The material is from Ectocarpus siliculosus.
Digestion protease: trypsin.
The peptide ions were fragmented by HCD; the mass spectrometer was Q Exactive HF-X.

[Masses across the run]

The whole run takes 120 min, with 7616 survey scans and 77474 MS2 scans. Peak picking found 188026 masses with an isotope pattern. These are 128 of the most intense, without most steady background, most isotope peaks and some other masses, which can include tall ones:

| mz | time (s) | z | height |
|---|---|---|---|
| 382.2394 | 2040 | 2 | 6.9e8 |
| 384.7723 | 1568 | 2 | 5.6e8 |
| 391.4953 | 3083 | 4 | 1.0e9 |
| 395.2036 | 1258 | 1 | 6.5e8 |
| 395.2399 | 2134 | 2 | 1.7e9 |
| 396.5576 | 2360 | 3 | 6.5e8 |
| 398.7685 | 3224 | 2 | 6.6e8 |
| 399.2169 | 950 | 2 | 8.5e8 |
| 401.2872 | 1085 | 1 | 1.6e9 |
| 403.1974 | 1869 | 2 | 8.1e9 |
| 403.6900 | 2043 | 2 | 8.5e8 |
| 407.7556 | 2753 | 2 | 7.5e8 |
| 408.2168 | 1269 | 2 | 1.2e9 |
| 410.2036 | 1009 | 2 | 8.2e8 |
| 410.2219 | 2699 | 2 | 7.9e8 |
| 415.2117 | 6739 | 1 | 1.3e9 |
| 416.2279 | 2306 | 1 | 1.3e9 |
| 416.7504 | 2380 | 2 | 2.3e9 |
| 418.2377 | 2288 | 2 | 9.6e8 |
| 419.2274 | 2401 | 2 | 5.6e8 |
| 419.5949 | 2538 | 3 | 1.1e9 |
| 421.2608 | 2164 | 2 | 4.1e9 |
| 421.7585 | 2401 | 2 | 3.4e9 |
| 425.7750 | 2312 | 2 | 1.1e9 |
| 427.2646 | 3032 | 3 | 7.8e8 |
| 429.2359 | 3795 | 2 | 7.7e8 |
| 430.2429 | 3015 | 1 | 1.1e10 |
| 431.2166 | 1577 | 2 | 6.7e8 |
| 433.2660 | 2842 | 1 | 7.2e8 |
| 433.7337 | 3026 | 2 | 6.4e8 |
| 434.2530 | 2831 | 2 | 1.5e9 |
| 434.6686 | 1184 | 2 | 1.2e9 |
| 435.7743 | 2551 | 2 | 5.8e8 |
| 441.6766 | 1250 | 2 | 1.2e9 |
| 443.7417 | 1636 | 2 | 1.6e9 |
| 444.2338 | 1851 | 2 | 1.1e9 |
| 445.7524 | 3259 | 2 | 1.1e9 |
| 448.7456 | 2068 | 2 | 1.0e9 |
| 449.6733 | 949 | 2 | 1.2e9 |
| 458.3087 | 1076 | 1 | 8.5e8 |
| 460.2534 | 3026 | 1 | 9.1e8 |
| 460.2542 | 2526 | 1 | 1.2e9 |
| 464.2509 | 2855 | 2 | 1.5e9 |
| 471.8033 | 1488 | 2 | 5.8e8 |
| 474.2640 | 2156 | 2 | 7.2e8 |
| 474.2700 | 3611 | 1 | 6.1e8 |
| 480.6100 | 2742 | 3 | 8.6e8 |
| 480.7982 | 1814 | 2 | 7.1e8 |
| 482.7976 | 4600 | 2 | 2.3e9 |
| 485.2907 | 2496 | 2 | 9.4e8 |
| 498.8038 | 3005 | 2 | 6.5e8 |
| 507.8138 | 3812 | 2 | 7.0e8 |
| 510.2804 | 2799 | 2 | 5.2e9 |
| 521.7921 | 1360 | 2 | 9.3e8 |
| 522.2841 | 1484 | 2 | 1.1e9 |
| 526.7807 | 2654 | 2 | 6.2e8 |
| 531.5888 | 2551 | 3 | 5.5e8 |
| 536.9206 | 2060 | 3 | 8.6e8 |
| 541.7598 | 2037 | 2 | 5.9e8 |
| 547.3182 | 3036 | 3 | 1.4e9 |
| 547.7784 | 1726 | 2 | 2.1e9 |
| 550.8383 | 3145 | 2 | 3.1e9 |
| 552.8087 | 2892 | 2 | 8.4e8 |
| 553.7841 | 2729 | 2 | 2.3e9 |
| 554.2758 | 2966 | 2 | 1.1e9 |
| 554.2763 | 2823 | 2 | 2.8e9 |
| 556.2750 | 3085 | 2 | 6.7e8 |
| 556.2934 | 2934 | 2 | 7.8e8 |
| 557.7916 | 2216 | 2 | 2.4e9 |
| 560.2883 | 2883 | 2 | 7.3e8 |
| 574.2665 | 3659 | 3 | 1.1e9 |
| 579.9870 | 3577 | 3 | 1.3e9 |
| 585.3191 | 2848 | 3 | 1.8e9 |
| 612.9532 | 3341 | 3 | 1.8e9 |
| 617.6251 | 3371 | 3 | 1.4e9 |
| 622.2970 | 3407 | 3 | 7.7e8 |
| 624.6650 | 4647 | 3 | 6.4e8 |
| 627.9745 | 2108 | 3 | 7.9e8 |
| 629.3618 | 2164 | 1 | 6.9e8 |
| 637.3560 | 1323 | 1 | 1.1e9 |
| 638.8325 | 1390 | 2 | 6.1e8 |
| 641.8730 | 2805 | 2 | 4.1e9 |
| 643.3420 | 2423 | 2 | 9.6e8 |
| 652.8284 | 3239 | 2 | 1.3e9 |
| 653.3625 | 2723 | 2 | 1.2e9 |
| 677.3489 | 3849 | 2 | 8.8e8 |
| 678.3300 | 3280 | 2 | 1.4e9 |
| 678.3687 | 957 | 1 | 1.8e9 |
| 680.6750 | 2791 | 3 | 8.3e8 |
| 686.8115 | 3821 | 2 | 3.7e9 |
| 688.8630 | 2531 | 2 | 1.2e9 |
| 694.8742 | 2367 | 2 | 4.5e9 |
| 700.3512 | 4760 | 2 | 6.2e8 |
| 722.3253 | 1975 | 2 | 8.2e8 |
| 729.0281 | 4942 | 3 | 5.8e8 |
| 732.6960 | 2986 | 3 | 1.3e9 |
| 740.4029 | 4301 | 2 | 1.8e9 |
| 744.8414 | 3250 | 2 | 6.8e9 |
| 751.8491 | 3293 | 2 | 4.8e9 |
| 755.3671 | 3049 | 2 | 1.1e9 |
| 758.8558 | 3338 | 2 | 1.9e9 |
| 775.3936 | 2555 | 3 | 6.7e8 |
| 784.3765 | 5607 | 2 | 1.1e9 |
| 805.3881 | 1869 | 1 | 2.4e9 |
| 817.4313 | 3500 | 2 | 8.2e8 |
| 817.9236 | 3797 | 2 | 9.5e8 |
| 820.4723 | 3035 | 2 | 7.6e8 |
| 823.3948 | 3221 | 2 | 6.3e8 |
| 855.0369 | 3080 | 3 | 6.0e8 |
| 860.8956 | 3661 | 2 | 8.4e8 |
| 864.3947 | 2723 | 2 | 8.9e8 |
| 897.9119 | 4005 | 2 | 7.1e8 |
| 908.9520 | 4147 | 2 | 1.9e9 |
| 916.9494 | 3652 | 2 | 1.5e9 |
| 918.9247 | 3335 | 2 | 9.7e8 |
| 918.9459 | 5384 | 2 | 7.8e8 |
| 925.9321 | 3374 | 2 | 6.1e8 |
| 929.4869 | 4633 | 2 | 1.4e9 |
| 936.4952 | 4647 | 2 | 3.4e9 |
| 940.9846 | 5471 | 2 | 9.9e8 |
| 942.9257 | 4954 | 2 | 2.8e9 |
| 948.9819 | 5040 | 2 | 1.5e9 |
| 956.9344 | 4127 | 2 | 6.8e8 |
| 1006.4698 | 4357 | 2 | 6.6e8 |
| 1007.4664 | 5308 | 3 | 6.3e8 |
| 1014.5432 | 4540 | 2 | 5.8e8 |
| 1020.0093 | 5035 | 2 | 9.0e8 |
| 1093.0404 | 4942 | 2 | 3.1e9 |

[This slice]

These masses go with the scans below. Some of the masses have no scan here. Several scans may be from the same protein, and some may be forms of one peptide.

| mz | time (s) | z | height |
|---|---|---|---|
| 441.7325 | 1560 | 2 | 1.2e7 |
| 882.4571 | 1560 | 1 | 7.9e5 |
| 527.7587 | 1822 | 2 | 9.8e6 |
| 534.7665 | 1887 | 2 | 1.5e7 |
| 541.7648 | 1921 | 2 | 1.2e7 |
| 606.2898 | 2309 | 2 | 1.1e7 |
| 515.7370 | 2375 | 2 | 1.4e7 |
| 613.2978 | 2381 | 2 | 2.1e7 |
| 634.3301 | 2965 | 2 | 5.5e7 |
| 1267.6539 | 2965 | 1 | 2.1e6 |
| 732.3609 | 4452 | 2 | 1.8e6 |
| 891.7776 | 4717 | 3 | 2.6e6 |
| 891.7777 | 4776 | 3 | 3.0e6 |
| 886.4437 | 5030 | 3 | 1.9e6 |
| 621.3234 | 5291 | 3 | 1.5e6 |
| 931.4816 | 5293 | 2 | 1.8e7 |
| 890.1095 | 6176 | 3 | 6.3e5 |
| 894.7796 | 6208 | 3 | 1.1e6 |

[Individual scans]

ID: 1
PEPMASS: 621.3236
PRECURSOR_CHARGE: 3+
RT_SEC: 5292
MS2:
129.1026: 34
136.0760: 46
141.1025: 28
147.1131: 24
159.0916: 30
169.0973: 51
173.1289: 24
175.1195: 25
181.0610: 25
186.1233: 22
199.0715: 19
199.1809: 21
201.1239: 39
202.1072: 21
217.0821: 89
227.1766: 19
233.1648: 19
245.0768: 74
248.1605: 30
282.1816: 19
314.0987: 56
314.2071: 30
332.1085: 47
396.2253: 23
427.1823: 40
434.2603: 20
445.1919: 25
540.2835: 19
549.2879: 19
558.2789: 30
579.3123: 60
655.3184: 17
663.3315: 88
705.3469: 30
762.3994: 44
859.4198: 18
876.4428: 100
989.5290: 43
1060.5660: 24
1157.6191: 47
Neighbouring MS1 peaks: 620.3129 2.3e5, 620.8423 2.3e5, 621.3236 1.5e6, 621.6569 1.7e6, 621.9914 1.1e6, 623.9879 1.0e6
Fragment annotation: [(147.1131, "y(1) +K"), (248.1605, "y(2) +T"), (434.2603, "y(4) +SV"), (549.2879, "y(5) +D"), (663.3315, "y(6) +N"), (762.3994, "y(7) +V"), (876.4428, "y(8) +N"), (989.5290, "y(9) +I"), (1060.5660, "y(10) +A"), (1157.6191, "y(11) +P"), (579.3123, "y(11) 2+"), (245.0768, "b(2) +DE"), (332.1085, "b(3) +S"), (445.1919, "b(4) +L"), (558.2789, "b(5) +L"), (705.3469, "b(6) +F"), (129.1026, "y(1)-H2O"), (859.4198, "y(8)-NH3"), (314.0987, "b(3)-H2O"), (427.1823, "b(4)-H2O"), (217.0821, "a(2)"), (141.1025, "int PA-CO"), (169.0973, "int PA"), (173.1289, "int SL-CO"), (199.1809, "int LL-CO"), (201.1239, "int SL"), (227.1766, "int LL"), (282.1816, "int PAI"), (314.2071, "int SLL"), (396.2253, "int PAIN")]
Top hit: DESLLFPAINVNDSVTK - confident
Source protein: Adenosylhomocysteinase (SAH1, D7G8Q4)

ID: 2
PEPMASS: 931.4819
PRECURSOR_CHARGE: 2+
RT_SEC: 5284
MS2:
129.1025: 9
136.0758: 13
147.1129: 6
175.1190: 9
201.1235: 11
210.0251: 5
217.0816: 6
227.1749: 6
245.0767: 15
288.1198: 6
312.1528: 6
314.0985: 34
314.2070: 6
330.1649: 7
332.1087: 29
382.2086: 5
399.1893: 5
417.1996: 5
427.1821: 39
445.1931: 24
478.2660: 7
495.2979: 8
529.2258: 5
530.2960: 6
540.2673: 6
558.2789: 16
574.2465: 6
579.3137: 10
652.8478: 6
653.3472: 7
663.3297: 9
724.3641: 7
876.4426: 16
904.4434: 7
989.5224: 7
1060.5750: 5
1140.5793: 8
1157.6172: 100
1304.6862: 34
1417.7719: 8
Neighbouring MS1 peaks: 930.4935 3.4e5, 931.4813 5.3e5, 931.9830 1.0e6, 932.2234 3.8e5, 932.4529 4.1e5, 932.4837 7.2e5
Same neutral mass as scan 1, in a different charge state and at about the same time. Shared peaks include scan 1's b(4), b(5), y(1), y(6), y(8), y(9), y(11) and y(11) 2+.
Fragment annotation: [(147.1129, "y(1) +K"), (663.3297, "y(6)"), (876.4426, "y(8) +NV"), (989.5224, "y(9) +I"), (1157.6172, "y(11) +PA"), (579.3137, "y(11) 2+"), (1304.6862, "y(12) +F"), (652.8478, "y(12) 2+"), (1417.7719, "y(13) +L"), (245.0767, "b(2) +DE"), (332.1087, "b(3) +S"), (445.1931, "b(4) +L"), (558.2789, "b(5) +L"), (129.1025, "y(1)-H2O"), (1140.5793, "y(11)-NH3"), (314.0985, "b(3)-H2O"), (427.1821, "b(4)-H2O"), (540.2673, "b(5)-H2O"), (217.0816, "a(2)"), (417.1996, "a(4)"), (201.1235, "int SL"), (227.1749, "int LL"), (314.2070, "int SLL"), (330.1649, "int ESL"), (653.3472, "y(12) 2+ isotope")]
Top hit: DESLLFPAINVNDSVTK - confident
Source protein: Adenosylhomocysteinase (SAH1, D7G8Q4)

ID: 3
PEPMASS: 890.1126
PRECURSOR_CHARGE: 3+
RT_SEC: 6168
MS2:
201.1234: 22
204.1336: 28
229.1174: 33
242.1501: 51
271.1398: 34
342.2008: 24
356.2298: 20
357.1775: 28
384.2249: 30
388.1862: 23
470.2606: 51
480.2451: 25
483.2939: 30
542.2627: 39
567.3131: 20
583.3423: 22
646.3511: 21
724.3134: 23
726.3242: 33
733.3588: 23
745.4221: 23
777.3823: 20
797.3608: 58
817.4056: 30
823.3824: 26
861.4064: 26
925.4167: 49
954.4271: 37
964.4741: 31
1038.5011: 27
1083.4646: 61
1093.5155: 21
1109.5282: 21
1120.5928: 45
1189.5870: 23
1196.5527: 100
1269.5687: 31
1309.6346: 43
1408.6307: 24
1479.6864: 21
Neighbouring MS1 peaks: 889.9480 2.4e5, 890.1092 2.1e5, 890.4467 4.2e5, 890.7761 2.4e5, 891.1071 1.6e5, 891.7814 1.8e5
Fragment annotation: [(726.3242, "y(6)"), (797.3608, "y(7) +A"), (925.4167, "y(8) +Q"), (1038.5011, "y(9) +L"), (1109.5282, "y(10) +A"), (1269.5687, "y(11) +C[Carbamidomethyl]"), (1479.6864, "y(13) +PI"), (1093.5155, "y(19) 2+"), (271.1398, "b(4)"), (384.2249, "b(5) +I"), (483.2939, "b(6) +V"), (646.3511, "b(7) +Y"), (745.4221, "b(8) +V"), (733.3588, "y(7)-CH4SO"), (356.2298, "a(5)"), (242.1501, "int GAI")]
Top hit: AAGAIVYVTEVDPIC[Carbamidomethyl]ALQAAM[Oxidation]EGFR - confident
Source protein: Adenosylhomocysteinase (SAH1, D7G8Q4)
Likely co-fragmented peptide: IDLQIIEMVEDGFEK, 2+, precursor 889.95. Ions: b(2) 229.1174, b(3) 342.2008, b(4) 470.2606, y(4) 480.2451, b(5) 583.3423, y(6) 724.3134, y(7) 823.3824, y(8) 954.4271, y(9) 1083.4646, y(10) 1196.5527, y(11) 1309.6346

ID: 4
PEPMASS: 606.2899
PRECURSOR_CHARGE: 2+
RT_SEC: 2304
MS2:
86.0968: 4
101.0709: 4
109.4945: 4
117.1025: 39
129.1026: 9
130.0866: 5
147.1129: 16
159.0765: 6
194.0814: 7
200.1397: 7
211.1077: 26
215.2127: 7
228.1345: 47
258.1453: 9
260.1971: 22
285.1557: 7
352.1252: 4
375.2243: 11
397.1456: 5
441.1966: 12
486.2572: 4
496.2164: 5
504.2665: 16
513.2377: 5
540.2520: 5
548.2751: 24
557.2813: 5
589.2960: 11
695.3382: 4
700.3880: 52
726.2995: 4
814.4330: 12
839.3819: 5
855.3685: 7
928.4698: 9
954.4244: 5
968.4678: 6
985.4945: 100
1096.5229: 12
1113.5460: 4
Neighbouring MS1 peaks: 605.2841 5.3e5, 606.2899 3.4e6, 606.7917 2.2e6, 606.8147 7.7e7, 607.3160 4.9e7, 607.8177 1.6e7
Fragment annotation: [(147.1129, "y(1) +K"), (695.3382, "y(7)"), (855.3685, "y(8) +C[Carbamidomethyl]"), (159.0765, "b(2) +SA"), (258.1453, "b(3) +V"), (129.1026, "y(1)-H2O"), (130.0866, "y(1)-NH3")]
Top hit: SAVVC[Carbamidomethyl]GYGDVGK - probable
Source protein: Adenosylhomocysteinase (SAH1, D7G8Q4)
Likely co-fragmented peptide: VQGNNPVEDLK, 2+, precursor 606.81. Ions: b(2) 228.1345, y(2) 260.1971, b(3) 285.1557, y(3) 375.2243, y(4) 504.2665, y(6) 700.3880, y(7) 814.4330, y(8) 928.4698, y(9) 985.4945

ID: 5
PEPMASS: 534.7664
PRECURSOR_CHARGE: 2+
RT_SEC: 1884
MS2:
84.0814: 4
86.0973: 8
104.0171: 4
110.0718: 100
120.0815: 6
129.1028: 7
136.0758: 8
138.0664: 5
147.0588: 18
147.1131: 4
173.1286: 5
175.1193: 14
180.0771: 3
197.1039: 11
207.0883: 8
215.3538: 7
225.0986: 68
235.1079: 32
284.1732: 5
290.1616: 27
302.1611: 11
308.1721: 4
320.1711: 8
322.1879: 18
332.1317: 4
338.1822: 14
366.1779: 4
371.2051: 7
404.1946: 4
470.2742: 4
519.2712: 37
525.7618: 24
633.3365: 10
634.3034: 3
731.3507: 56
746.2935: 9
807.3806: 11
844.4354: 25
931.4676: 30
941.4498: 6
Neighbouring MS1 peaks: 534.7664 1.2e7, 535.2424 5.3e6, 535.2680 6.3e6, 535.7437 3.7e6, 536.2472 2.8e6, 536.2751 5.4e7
Fragment annotation: [(175.1193, "y(1) +R"), (519.2712, "y(4) +GLC[Propionamide]"), (634.3034, "y(5) +D"), (731.3507, "y(6) +P"), (366.1779, "y(6) 2+"), (844.4354, "y(7) +L"), (931.4676, "y(8) +S"), (225.0986, "b(2) +HS"), (338.1822, "b(3) +L"), (207.0883, "b(2)-H2O"), (320.1711, "b(3)-H2O"), (197.1039, "a(2)"), (525.7618, "precursor-H2O 2+"), (86.0973, "Imm-L/I"), (110.0718, "Imm-H")]
Top hit: HSLPDGLC[Propionamide]R - likely
Source protein: Adenosylhomocysteinase (SAH1, D7G8Q4), if the peptide is right

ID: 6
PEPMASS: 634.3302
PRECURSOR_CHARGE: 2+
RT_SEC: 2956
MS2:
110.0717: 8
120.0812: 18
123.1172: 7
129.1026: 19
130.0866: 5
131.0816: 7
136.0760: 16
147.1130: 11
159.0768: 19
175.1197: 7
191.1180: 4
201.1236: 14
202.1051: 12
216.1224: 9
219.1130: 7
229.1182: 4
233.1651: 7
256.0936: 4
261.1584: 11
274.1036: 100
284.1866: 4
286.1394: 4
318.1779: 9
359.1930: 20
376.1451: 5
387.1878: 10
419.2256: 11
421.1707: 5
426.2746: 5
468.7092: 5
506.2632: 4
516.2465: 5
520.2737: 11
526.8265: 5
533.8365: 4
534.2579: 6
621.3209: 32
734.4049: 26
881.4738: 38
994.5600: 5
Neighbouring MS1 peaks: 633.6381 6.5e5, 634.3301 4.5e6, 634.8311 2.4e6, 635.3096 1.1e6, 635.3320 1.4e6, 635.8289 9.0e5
Fragment annotation: [(147.1130, "y(1) +K"), (261.1584, "y(2) +N"), (318.1779, "y(3) +G"), (419.2256, "y(4) +T"), (520.2737, "y(5) +T"), (621.3209, "y(6) +T"), (734.4049, "y(7) +I"), (881.4738, "y(8) +F"), (994.5600, "y(9) +I"), (159.0768, "b(2) +TG"), (274.1036, "b(3) +D"), (387.1878, "b(4) +I"), (534.2579, "b(5) +F"), (129.1026, "y(1)-H2O"), (130.0866, "y(1)-NH3"), (359.1930, "y(7)-NH3 2+"), (256.0936, "b(3)-H2O"), (516.2465, "b(5)-H2O"), (131.0816, "a(2)"), (506.2632, "a(5)"), (201.1236, "int DI-CO"), (229.1182, "int DI"), (286.1394, "int GDI"), (120.0812, "Imm-F")]
Top hit: TGDIFITTTGNK - confident
Source protein: Adenosylhomocysteinase (SAH1, D7G8Q4)

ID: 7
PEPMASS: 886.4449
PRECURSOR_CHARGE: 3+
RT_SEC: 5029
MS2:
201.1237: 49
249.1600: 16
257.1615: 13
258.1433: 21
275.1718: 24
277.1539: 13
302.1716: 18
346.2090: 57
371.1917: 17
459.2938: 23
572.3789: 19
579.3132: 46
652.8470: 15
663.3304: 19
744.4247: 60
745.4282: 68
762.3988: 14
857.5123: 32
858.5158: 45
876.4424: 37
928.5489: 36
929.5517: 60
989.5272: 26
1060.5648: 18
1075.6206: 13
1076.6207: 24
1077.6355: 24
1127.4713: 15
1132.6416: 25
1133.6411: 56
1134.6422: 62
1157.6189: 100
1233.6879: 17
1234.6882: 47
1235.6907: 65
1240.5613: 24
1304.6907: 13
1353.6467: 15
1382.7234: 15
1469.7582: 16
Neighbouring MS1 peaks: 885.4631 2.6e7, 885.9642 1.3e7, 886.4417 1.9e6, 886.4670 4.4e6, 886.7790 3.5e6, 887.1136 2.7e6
Compared with scan 2, this peptide measures about 795.36 Da heavier. Shared peaks include that scan's y(6), y(8), y(9), y(11), y(11) 2+, y(12) and y(12) 2+. Shifted by that mass: that scan's b(3) to 1127.4713 (b(9) here), b(4) to 1240.5613 (b(10) here), b(5) to 1353.6467 (b(11) here).
Fragment annotation: [(663.3304, "y(6)"), (762.3988, "y(7) +V"), (876.4424, "y(8) +N"), (989.5272, "y(9) +I"), (1060.5648, "y(10) +A"), (1157.6189, "y(11) +P"), (579.3132, "y(11) 2+"), (1304.6907, "y(12) +F"), (652.8470, "y(12) 2+"), (277.1539, "b(2) +LY"), (1127.4713, "b(9)"), (1240.5613, "b(10) +L"), (1353.6467, "b(11) +L"), (249.1600, "a(2)")]
Top hit: LYMMEKDESLLFPAINVNDSVTK - probable
Source protein: Adenosylhomocysteinase (SAH1, D7G8Q4)
Likely co-fragmented peptide: SLTSM[Oxidation]TGFALGDLLAQK, 2+, precursor 884.96. Ions: b(2) 201.1237, y(2) 275.1718, b(3) 302.1716, y(3) 346.2090, y(4) 459.2938, y(5) 572.3789, y(7) 744.4247, y(8) 857.5123, y(9) 928.5489, y(10) 1075.6206, y(11) 1132.6416, y(12) 1233.6879

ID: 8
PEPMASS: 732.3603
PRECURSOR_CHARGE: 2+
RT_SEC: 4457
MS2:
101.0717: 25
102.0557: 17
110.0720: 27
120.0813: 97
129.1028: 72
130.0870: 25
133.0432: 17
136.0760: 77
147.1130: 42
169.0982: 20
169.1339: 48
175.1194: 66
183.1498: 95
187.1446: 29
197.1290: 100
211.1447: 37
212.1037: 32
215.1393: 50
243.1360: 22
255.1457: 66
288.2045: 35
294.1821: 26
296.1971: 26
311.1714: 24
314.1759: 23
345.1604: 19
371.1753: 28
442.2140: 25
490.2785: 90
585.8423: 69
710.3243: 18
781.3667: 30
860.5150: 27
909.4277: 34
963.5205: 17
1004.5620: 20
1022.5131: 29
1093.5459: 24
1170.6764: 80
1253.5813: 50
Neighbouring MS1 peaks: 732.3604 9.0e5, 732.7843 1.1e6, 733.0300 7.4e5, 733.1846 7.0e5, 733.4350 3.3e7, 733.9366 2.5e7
Fragment annotation: [(175.1194, "y(1) +R"), (710.3243, "y(6)"), (781.3667, "y(7) +A"), (909.4277, "y(8) +Q"), (1022.5131, "y(9) +L"), (1093.5459, "y(10) +A"), (1253.5813, "y(11) +C[Carbamidomethyl]"), (211.1447, "b(2) +PI"), (371.1753, "b(3) +C[Carbamidomethyl]"), (442.2140, "b(4) +A"), (183.1498, "a(2)"), (345.1604, "int IC[Carbamidomethyl]A"), (101.0717, "Imm-Q"), (102.0557, "Imm-E"), (120.0813, "Imm-F"), (133.0432, "Imm-C(cam)")]
Top hit: PIC[Carbamidomethyl]ALQAAMEGFR - confident
Source protein: Adenosylhomocysteinase (SAH1, D7G8Q4)

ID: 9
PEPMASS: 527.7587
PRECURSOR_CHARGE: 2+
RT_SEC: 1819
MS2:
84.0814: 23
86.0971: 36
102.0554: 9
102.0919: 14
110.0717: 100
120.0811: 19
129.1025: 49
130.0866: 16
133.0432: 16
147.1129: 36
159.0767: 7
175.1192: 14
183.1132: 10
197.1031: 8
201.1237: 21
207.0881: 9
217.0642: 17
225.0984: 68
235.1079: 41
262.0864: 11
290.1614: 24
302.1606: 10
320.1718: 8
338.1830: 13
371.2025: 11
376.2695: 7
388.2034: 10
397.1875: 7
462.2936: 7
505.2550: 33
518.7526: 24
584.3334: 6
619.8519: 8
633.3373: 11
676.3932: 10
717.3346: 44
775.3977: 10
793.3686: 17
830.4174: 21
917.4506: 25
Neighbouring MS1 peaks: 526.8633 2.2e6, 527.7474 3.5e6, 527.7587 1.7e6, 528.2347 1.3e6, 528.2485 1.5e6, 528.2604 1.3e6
Fragment annotation: [(175.1192, "y(1) +R"), (505.2550, "y(4) +GLC[Carbamidomethyl]"), (717.3346, "y(6) +PD"), (830.4174, "y(7) +L"), (917.4506, "y(8) +S"), (225.0984, "b(2) +HS"), (338.1830, "b(3) +L"), (207.0881, "b(2)-H2O"), (320.1718, "b(3)-H2O"), (197.1031, "a(2)"), (518.7526, "precursor-H2O 2+"), (183.1132, "int SL-H2O"), (201.1237, "int SL"), (86.0971, "Imm-L/I"), (110.0717, "Imm-H"), (133.0432, "Imm-C(cam)")]
Top hit: HSLPDGLC[Carbamidomethyl]R - confident
Source protein: Adenosylhomocysteinase (SAH1, D7G8Q4)

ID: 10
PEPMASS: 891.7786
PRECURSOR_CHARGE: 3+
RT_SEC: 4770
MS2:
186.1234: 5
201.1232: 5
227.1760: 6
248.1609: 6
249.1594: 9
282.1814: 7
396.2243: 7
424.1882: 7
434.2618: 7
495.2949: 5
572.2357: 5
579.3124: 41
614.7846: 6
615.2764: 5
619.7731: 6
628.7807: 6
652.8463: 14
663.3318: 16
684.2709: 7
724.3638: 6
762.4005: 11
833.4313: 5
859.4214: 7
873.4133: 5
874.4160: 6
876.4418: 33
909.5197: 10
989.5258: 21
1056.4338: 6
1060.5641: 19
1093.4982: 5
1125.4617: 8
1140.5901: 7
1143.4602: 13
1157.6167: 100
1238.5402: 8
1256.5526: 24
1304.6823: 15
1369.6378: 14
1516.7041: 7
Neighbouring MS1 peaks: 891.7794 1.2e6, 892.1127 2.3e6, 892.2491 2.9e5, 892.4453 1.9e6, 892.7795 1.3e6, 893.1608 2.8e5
Compared with scan 7, this peptide measures about 16.00 Da heavier. The peaks in common include scan 7's y(7), y(8), y(9), y(10), y(11), y(11) 2+, y(12) and y(12) 2+. Shifted by that mass: that scan's b(9) to 1143.4602, b(10) to 1256.5526, b(11) to 1369.6378.
Fragment annotation: [(248.1609, "y(2) +TK"), (434.2618, "y(4) +SV"), (663.3318, "y(6) +ND"), (762.4005, "y(7) +V"), (876.4418, "y(8) +N"), (989.5258, "y(9) +I"), (1060.5641, "y(10) +A"), (1157.6167, "y(11) +P"), (579.3124, "y(11) 2+"), (1304.6823, "y(12) +F"), (652.8463, "y(12) 2+"), (424.1882, "b(3) +LYM[Oxidation]"), (684.2709, "b(5) +ME"), (1056.4338, "b(8) +KDE"), (1143.4602, "b(9) +S"), (572.2357, "b(9) 2+"), (1256.5526, "b(10) +L"), (628.7807, "b(10) 2+"), (1369.6378, "b(11) +L"), (1516.7041, "b(12) +F"), (859.4214, "y(8)-NH3"), (1140.5901, "y(11)-NH3"), (1125.4617, "b(9)-H2O"), (1238.5402, "b(10)-H2O"), (619.7731, "b(10)-H2O 2+"), (249.1594, "a(2)"), (201.1232, "int SL"), (227.1760, "int LL"), (282.1814, "int PAI"), (396.2243, "int PAIN"), (495.2949, "int PAINV")]
Top hit: LYM[Oxidation]MEKDESLLFPAINVNDSVTK - probable / LYMM[Oxidation]EKDESLLFPAINVNDSVTK - unlikely
Source protein: Adenosylhomocysteinase (SAH1, D7G8Q4)

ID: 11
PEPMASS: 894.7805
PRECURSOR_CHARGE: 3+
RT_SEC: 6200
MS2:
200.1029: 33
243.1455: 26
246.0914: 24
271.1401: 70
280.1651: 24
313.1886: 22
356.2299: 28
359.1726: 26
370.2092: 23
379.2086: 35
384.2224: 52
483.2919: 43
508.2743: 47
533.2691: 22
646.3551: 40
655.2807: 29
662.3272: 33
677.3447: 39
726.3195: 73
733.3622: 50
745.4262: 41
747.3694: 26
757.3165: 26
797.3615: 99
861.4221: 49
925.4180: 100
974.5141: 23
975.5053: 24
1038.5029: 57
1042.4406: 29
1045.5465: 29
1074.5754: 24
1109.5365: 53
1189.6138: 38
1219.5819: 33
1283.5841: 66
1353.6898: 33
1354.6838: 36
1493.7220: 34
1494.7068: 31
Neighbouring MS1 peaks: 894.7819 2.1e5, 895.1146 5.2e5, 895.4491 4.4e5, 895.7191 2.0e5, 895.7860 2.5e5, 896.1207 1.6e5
Relative to scan 3, the neutral mass is about 14.00 Da heavier. Shared peaks include scan 3's b(6), b(7), b(8), y(6), y(7), y(8), y(9) and y(10). Shifted by that mass: scan 3's y(11) to 1283.5841, y(13) to 1493.7220.
Fragment annotation: [(379.2086, "y(3) +GFR"), (655.2807, "y(5) +M[Oxidation]E"), (726.3195, "y(6) +A"), (797.3615, "y(7) +A"), (925.4180, "y(8) +Q"), (1038.5029, "y(9) +L"), (1109.5365, "y(10) +A"), (1283.5841, "y(11) +C[Propionamide]"), (1493.7220, "y(13) +PI"), (747.3694, "y(13) 2+"), (200.1029, "b(3) +AAG"), (271.1401, "b(4) +A"), (384.2224, "b(5) +I"), (483.2919, "b(6) +V"), (646.3551, "b(7) +Y"), (745.4262, "b(8) +V"), (975.5053, "b(10) +TE"), (1074.5754, "b(11) +V"), (1189.6138, "b(12) +D"), (662.3272, "y(6)-CH4SO"), (733.3622, "y(7)-CH4SO"), (861.4221, "y(8)-CH4SO"), (1045.5465, "y(10)-CH4SO"), (1219.5819, "y(11)-CH4SO"), (243.1455, "a(4)"), (356.2299, "a(5)"), (246.0914, "int C[Propionamide]A"), (313.1886, "int ALQ"), (359.1726, "int IC[Propionamide]A")]
Top hit: AAGAIVYVTEVDPIC[Propionamide]ALQAAM[Oxidation]EGFR - probable
Source protein: Adenosylhomocysteinase (SAH1, D7G8Q4)

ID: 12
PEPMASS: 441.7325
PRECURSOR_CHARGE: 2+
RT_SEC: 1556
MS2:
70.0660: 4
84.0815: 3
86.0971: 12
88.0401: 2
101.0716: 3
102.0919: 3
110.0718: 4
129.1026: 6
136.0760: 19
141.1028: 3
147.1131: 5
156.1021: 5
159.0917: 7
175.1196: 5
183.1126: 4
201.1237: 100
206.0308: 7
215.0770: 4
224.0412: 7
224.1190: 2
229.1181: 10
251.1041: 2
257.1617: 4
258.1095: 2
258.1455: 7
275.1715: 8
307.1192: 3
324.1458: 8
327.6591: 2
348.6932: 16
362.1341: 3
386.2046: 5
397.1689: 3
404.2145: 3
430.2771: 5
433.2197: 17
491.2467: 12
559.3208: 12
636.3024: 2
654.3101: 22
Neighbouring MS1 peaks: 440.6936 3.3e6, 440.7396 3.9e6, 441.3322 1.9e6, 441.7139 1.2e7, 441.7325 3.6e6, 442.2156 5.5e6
Fragment annotation: [(175.1196, "y(1) +R"), (430.2771, "y(4) +LAA"), (559.3208, "y(5) +E"), (348.6932, "y(6) 2+ +H"), (324.1458, "b(2) +WH"), (433.2197, "precursor-NH3 2+"), (86.0971, "Imm-L/I"), (110.0718, "Imm-H"), (159.0917, "Imm-W")]
Top hit: WHELAAR - probable
Source protein: Adenosylhomocysteinase (SAH1, D7G8Q4)

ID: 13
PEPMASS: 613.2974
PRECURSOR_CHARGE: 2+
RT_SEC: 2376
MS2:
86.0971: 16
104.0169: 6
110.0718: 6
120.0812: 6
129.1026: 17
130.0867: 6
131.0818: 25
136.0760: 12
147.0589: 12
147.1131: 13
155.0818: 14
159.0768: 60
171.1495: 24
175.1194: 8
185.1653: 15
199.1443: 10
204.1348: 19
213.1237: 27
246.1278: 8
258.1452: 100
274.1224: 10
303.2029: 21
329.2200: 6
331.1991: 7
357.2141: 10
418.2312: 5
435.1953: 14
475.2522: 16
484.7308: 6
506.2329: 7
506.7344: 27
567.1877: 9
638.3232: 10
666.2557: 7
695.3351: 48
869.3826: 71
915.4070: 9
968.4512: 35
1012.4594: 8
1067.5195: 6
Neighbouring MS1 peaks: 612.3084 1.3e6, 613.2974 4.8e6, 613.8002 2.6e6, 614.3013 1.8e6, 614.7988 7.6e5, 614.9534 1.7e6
Compared with scan 4, this peptide measures about 14.02 Da heavier. Shared peaks include scan 4's b(2), b(3), y(1) and y(7). Moved by the same mass: that scan's y(8) to 869.3826.
Fragment annotation: [(147.1131, "y(1) +K"), (204.1348, "y(2) +G"), (303.2029, "y(3) +V"), (418.2312, "y(4) +D"), (475.2522, "y(5) +G"), (695.3351, "y(7) +GY"), (869.3826, "y(8) +C[Propionamide]"), (435.1953, "y(8) 2+"), (968.4512, "y(9) +V"), (484.7308, "y(9) 2+"), (1067.5195, "y(10) +V"), (159.0768, "b(2) +SA"), (258.1452, "b(3) +V"), (357.2141, "b(4) +V"), (129.1026, "y(1)-H2O"), (130.0867, "y(1)-NH3"), (131.0818, "a(2)"), (329.2200, "a(4)"), (171.1495, "int VV-CO"), (199.1443, "int VV"), (246.1278, "int VC[Propionamide]-CO"), (274.1224, "int VC[Propionamide]"), (136.0760, "Imm-Y")]
Top hit: SAVVC[Propionamide]GYGDVGK - probable
Source protein: Adenosylhomocysteinase (SAH1, D7G8Q4)

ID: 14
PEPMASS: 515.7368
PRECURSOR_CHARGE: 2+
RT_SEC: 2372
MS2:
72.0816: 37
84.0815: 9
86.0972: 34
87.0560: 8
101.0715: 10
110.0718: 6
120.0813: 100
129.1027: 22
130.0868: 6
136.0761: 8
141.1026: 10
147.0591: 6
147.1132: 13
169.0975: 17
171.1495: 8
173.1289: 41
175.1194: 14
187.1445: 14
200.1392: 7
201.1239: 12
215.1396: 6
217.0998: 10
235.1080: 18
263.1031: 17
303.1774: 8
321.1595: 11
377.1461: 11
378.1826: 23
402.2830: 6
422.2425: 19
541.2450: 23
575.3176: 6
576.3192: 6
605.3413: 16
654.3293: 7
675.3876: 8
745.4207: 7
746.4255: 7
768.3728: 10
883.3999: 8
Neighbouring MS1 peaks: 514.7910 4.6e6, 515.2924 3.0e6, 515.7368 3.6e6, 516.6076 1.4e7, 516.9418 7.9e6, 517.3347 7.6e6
Fragment annotation: [(147.1132, "y(1) +K"), (321.1595, "y(2) +C[Propionamide]"), (378.1826, "y(3) +G"), (541.2450, "y(4) +Y"), (654.3293, "y(5) +L"), (768.3728, "y(6) +N"), (883.3999, "y(7) +D"), (263.1031, "b(2) +FD"), (377.1461, "b(3) +N"), (129.1027, "y(1)-H2O"), (130.0868, "y(1)-NH3"), (235.1080, "a(2)"), (84.0815, "Imm-K-NH3"), (86.0972, "Imm-L/I"), (87.0560, "Imm-N"), (120.0813, "Imm-F"), (136.0761, "Imm-Y")]
Top hit: FDNLYGC[Propionamide]K - probable
Source protein: Adenosylhomocysteinase (SAH1, D7G8Q4)

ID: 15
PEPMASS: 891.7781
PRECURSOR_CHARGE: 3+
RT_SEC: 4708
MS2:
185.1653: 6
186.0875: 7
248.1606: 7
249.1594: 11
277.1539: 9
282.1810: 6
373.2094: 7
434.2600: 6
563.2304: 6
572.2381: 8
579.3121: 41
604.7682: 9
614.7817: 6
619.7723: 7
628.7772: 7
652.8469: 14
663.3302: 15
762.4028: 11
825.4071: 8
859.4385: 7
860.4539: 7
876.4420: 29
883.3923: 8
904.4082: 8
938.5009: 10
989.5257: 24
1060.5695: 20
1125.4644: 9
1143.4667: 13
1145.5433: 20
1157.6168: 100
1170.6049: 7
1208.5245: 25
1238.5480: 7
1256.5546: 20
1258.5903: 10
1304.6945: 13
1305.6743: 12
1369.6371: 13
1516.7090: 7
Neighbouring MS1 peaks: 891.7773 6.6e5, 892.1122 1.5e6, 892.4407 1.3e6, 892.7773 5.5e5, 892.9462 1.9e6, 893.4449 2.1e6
Same precursor as scan 10. A modification may sit on another residue here, which would move the fragments between the two sites. The peaks in common include that scan's y(7), y(8), y(9), y(10), y(11), y(11) 2+, y(12) and y(12) 2+.
Fragment annotation: [(248.1606, "y(2) +TK"), (434.2600, "y(4) +SV"), (663.3302, "y(6) +ND"), (762.4028, "y(7) +V"), (876.4420, "y(8) +N"), (989.5257, "y(9) +I"), (1060.5695, "y(10) +A"), (1157.6168, "y(11) +P"), (579.3121, "y(11) 2+"), (1304.6945, "y(12) +F"), (652.8469, "y(12) 2+"), (277.1539, "b(2) +LY"), (1143.4667, "b(9)"), (572.2381, "b(9) 2+"), (1256.5546, "b(10) +L"), (628.7772, "b(10) 2+"), (1369.6371, "b(11) +L"), (1516.7090, "b(12) +F"), (1125.4644, "b(9)-H2O"), (563.2304, "b(9)-H2O 2+"), (1238.5480, "b(10)-H2O"), (619.7723, "b(10)-H2O 2+"), (249.1594, "a(2)"), (282.1810, "int PAI")]
Top hit: LYMM[Oxidation]EKDESLLFPAINVNDSVTK - possible / LYM[Oxidation]MEKDESLLFPAINVNDSVTK - possible
Source protein: Adenosylhomocysteinase (SAH1, D7G8Q4)

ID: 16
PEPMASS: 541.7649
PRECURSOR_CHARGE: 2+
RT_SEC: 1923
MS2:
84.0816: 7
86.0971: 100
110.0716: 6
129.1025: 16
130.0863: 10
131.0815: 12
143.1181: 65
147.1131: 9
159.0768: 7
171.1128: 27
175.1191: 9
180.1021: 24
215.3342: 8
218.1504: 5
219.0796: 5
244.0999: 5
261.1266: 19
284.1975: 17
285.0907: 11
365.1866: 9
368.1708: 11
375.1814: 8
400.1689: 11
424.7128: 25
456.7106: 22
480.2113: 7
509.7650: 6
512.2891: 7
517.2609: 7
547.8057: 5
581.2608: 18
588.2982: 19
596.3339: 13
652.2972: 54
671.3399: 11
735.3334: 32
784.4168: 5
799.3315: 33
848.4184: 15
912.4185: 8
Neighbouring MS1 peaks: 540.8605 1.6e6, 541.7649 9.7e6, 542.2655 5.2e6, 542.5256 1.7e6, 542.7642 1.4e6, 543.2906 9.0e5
Fragment annotation: [(147.1131, "y(1) +K"), (218.1504, "y(2) +A"), (365.1866, "y(3) +M[Oxidation]"), (480.2113, "y(4) +D"), (581.2608, "y(5) +T"), (652.2972, "y(6) +A"), (799.3315, "y(7) +M[Oxidation]"), (400.1689, "y(7) 2+"), (912.4185, "y(8) +I"), (456.7106, "y(8) 2+"), (171.1128, "b(2) +GI"), (284.1975, "b(3) +I"), (129.1025, "y(1)-H2O"), (130.0863, "y(1)-NH3"), (517.2609, "y(5)-CH4SO"), (588.2982, "y(6)-CH4SO"), (735.3334, "y(7)-CH4SO"), (368.1708, "y(7)-CH4SO 2+"), (848.4184, "y(8)-CH4SO"), (424.7128, "y(8)-CH4SO 2+"), (143.1181, "a(2)"), (509.7650, "precursor-CH4SO 2+"), (219.0796, "int M[Oxidation]A"), (261.1266, "int IM[Oxidation]"), (84.0816, "Imm-K-NH3"), (86.0971, "Imm-L/I")]
Top hit: GIIM[Oxidation]ATDM[Oxidation]AK - confident
Source protein: Adenosylhomocysteinase (SAH1, D7G8Q4)

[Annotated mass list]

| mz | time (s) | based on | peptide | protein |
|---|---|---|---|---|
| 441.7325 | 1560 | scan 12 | WHELAAR | SAH1 |
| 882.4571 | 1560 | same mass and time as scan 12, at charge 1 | WHELAAR | SAH1 |
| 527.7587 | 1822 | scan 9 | HSLPDGLC[Carbamidomethyl]R | SAH1 |
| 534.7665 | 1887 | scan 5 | HSLPDGLC[Propionamide]R (uncertain) | SAH1, if the peptide is right |
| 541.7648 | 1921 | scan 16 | GIIM[Oxidation]ATDM[Oxidation]AK | SAH1 |
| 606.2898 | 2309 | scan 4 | SAVVC[Carbamidomethyl]GYGDVGK | SAH1 |
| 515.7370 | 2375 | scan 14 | FDNLYGC[Propionamide]K | SAH1 |
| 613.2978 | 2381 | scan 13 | SAVVC[Propionamide]GYGDVGK | SAH1 |
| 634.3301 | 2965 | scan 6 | TGDIFITTTGNK | SAH1 |
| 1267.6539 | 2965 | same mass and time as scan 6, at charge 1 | TGDIFITTTGNK | SAH1 |
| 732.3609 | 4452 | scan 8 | PIC[Carbamidomethyl]ALQAAMEGFR | SAH1 |
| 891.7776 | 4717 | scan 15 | LYMM[Oxidation]EKDESLLFPAINVNDSVTK (site uncertain) | SAH1 |
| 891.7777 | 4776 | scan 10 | LYM[Oxidation]MEKDESLLFPAINVNDSVTK (site uncertain) | SAH1 |
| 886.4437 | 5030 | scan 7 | LYMMEKDESLLFPAINVNDSVTK | SAH1 |
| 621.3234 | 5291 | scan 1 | DESLLFPAINVNDSVTK | SAH1 |
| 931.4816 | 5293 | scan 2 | DESLLFPAINVNDSVTK | SAH1 |
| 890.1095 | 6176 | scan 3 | AAGAIVYVTEVDPIC[Carbamidomethyl]ALQAAM[Oxidation]EGFR | SAH1 |
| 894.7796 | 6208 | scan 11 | AAGAIVYVTEVDPIC[Propionamide]ALQAAM[Oxidation]EGFR | SAH1 |

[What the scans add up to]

- Scans 1, 2, 3, 4, 6, 7, 8, 9, 10, 11, 12, 13, 14, 15 and 16: 10 peptides of Adenosylhomocysteinase (SAH1, D7G8Q4). These scans cover residues 188-194, 209-231, 234-250, 260-271, 279-303 and 313-334 of its 479 residues. Scan 5 may belong here too.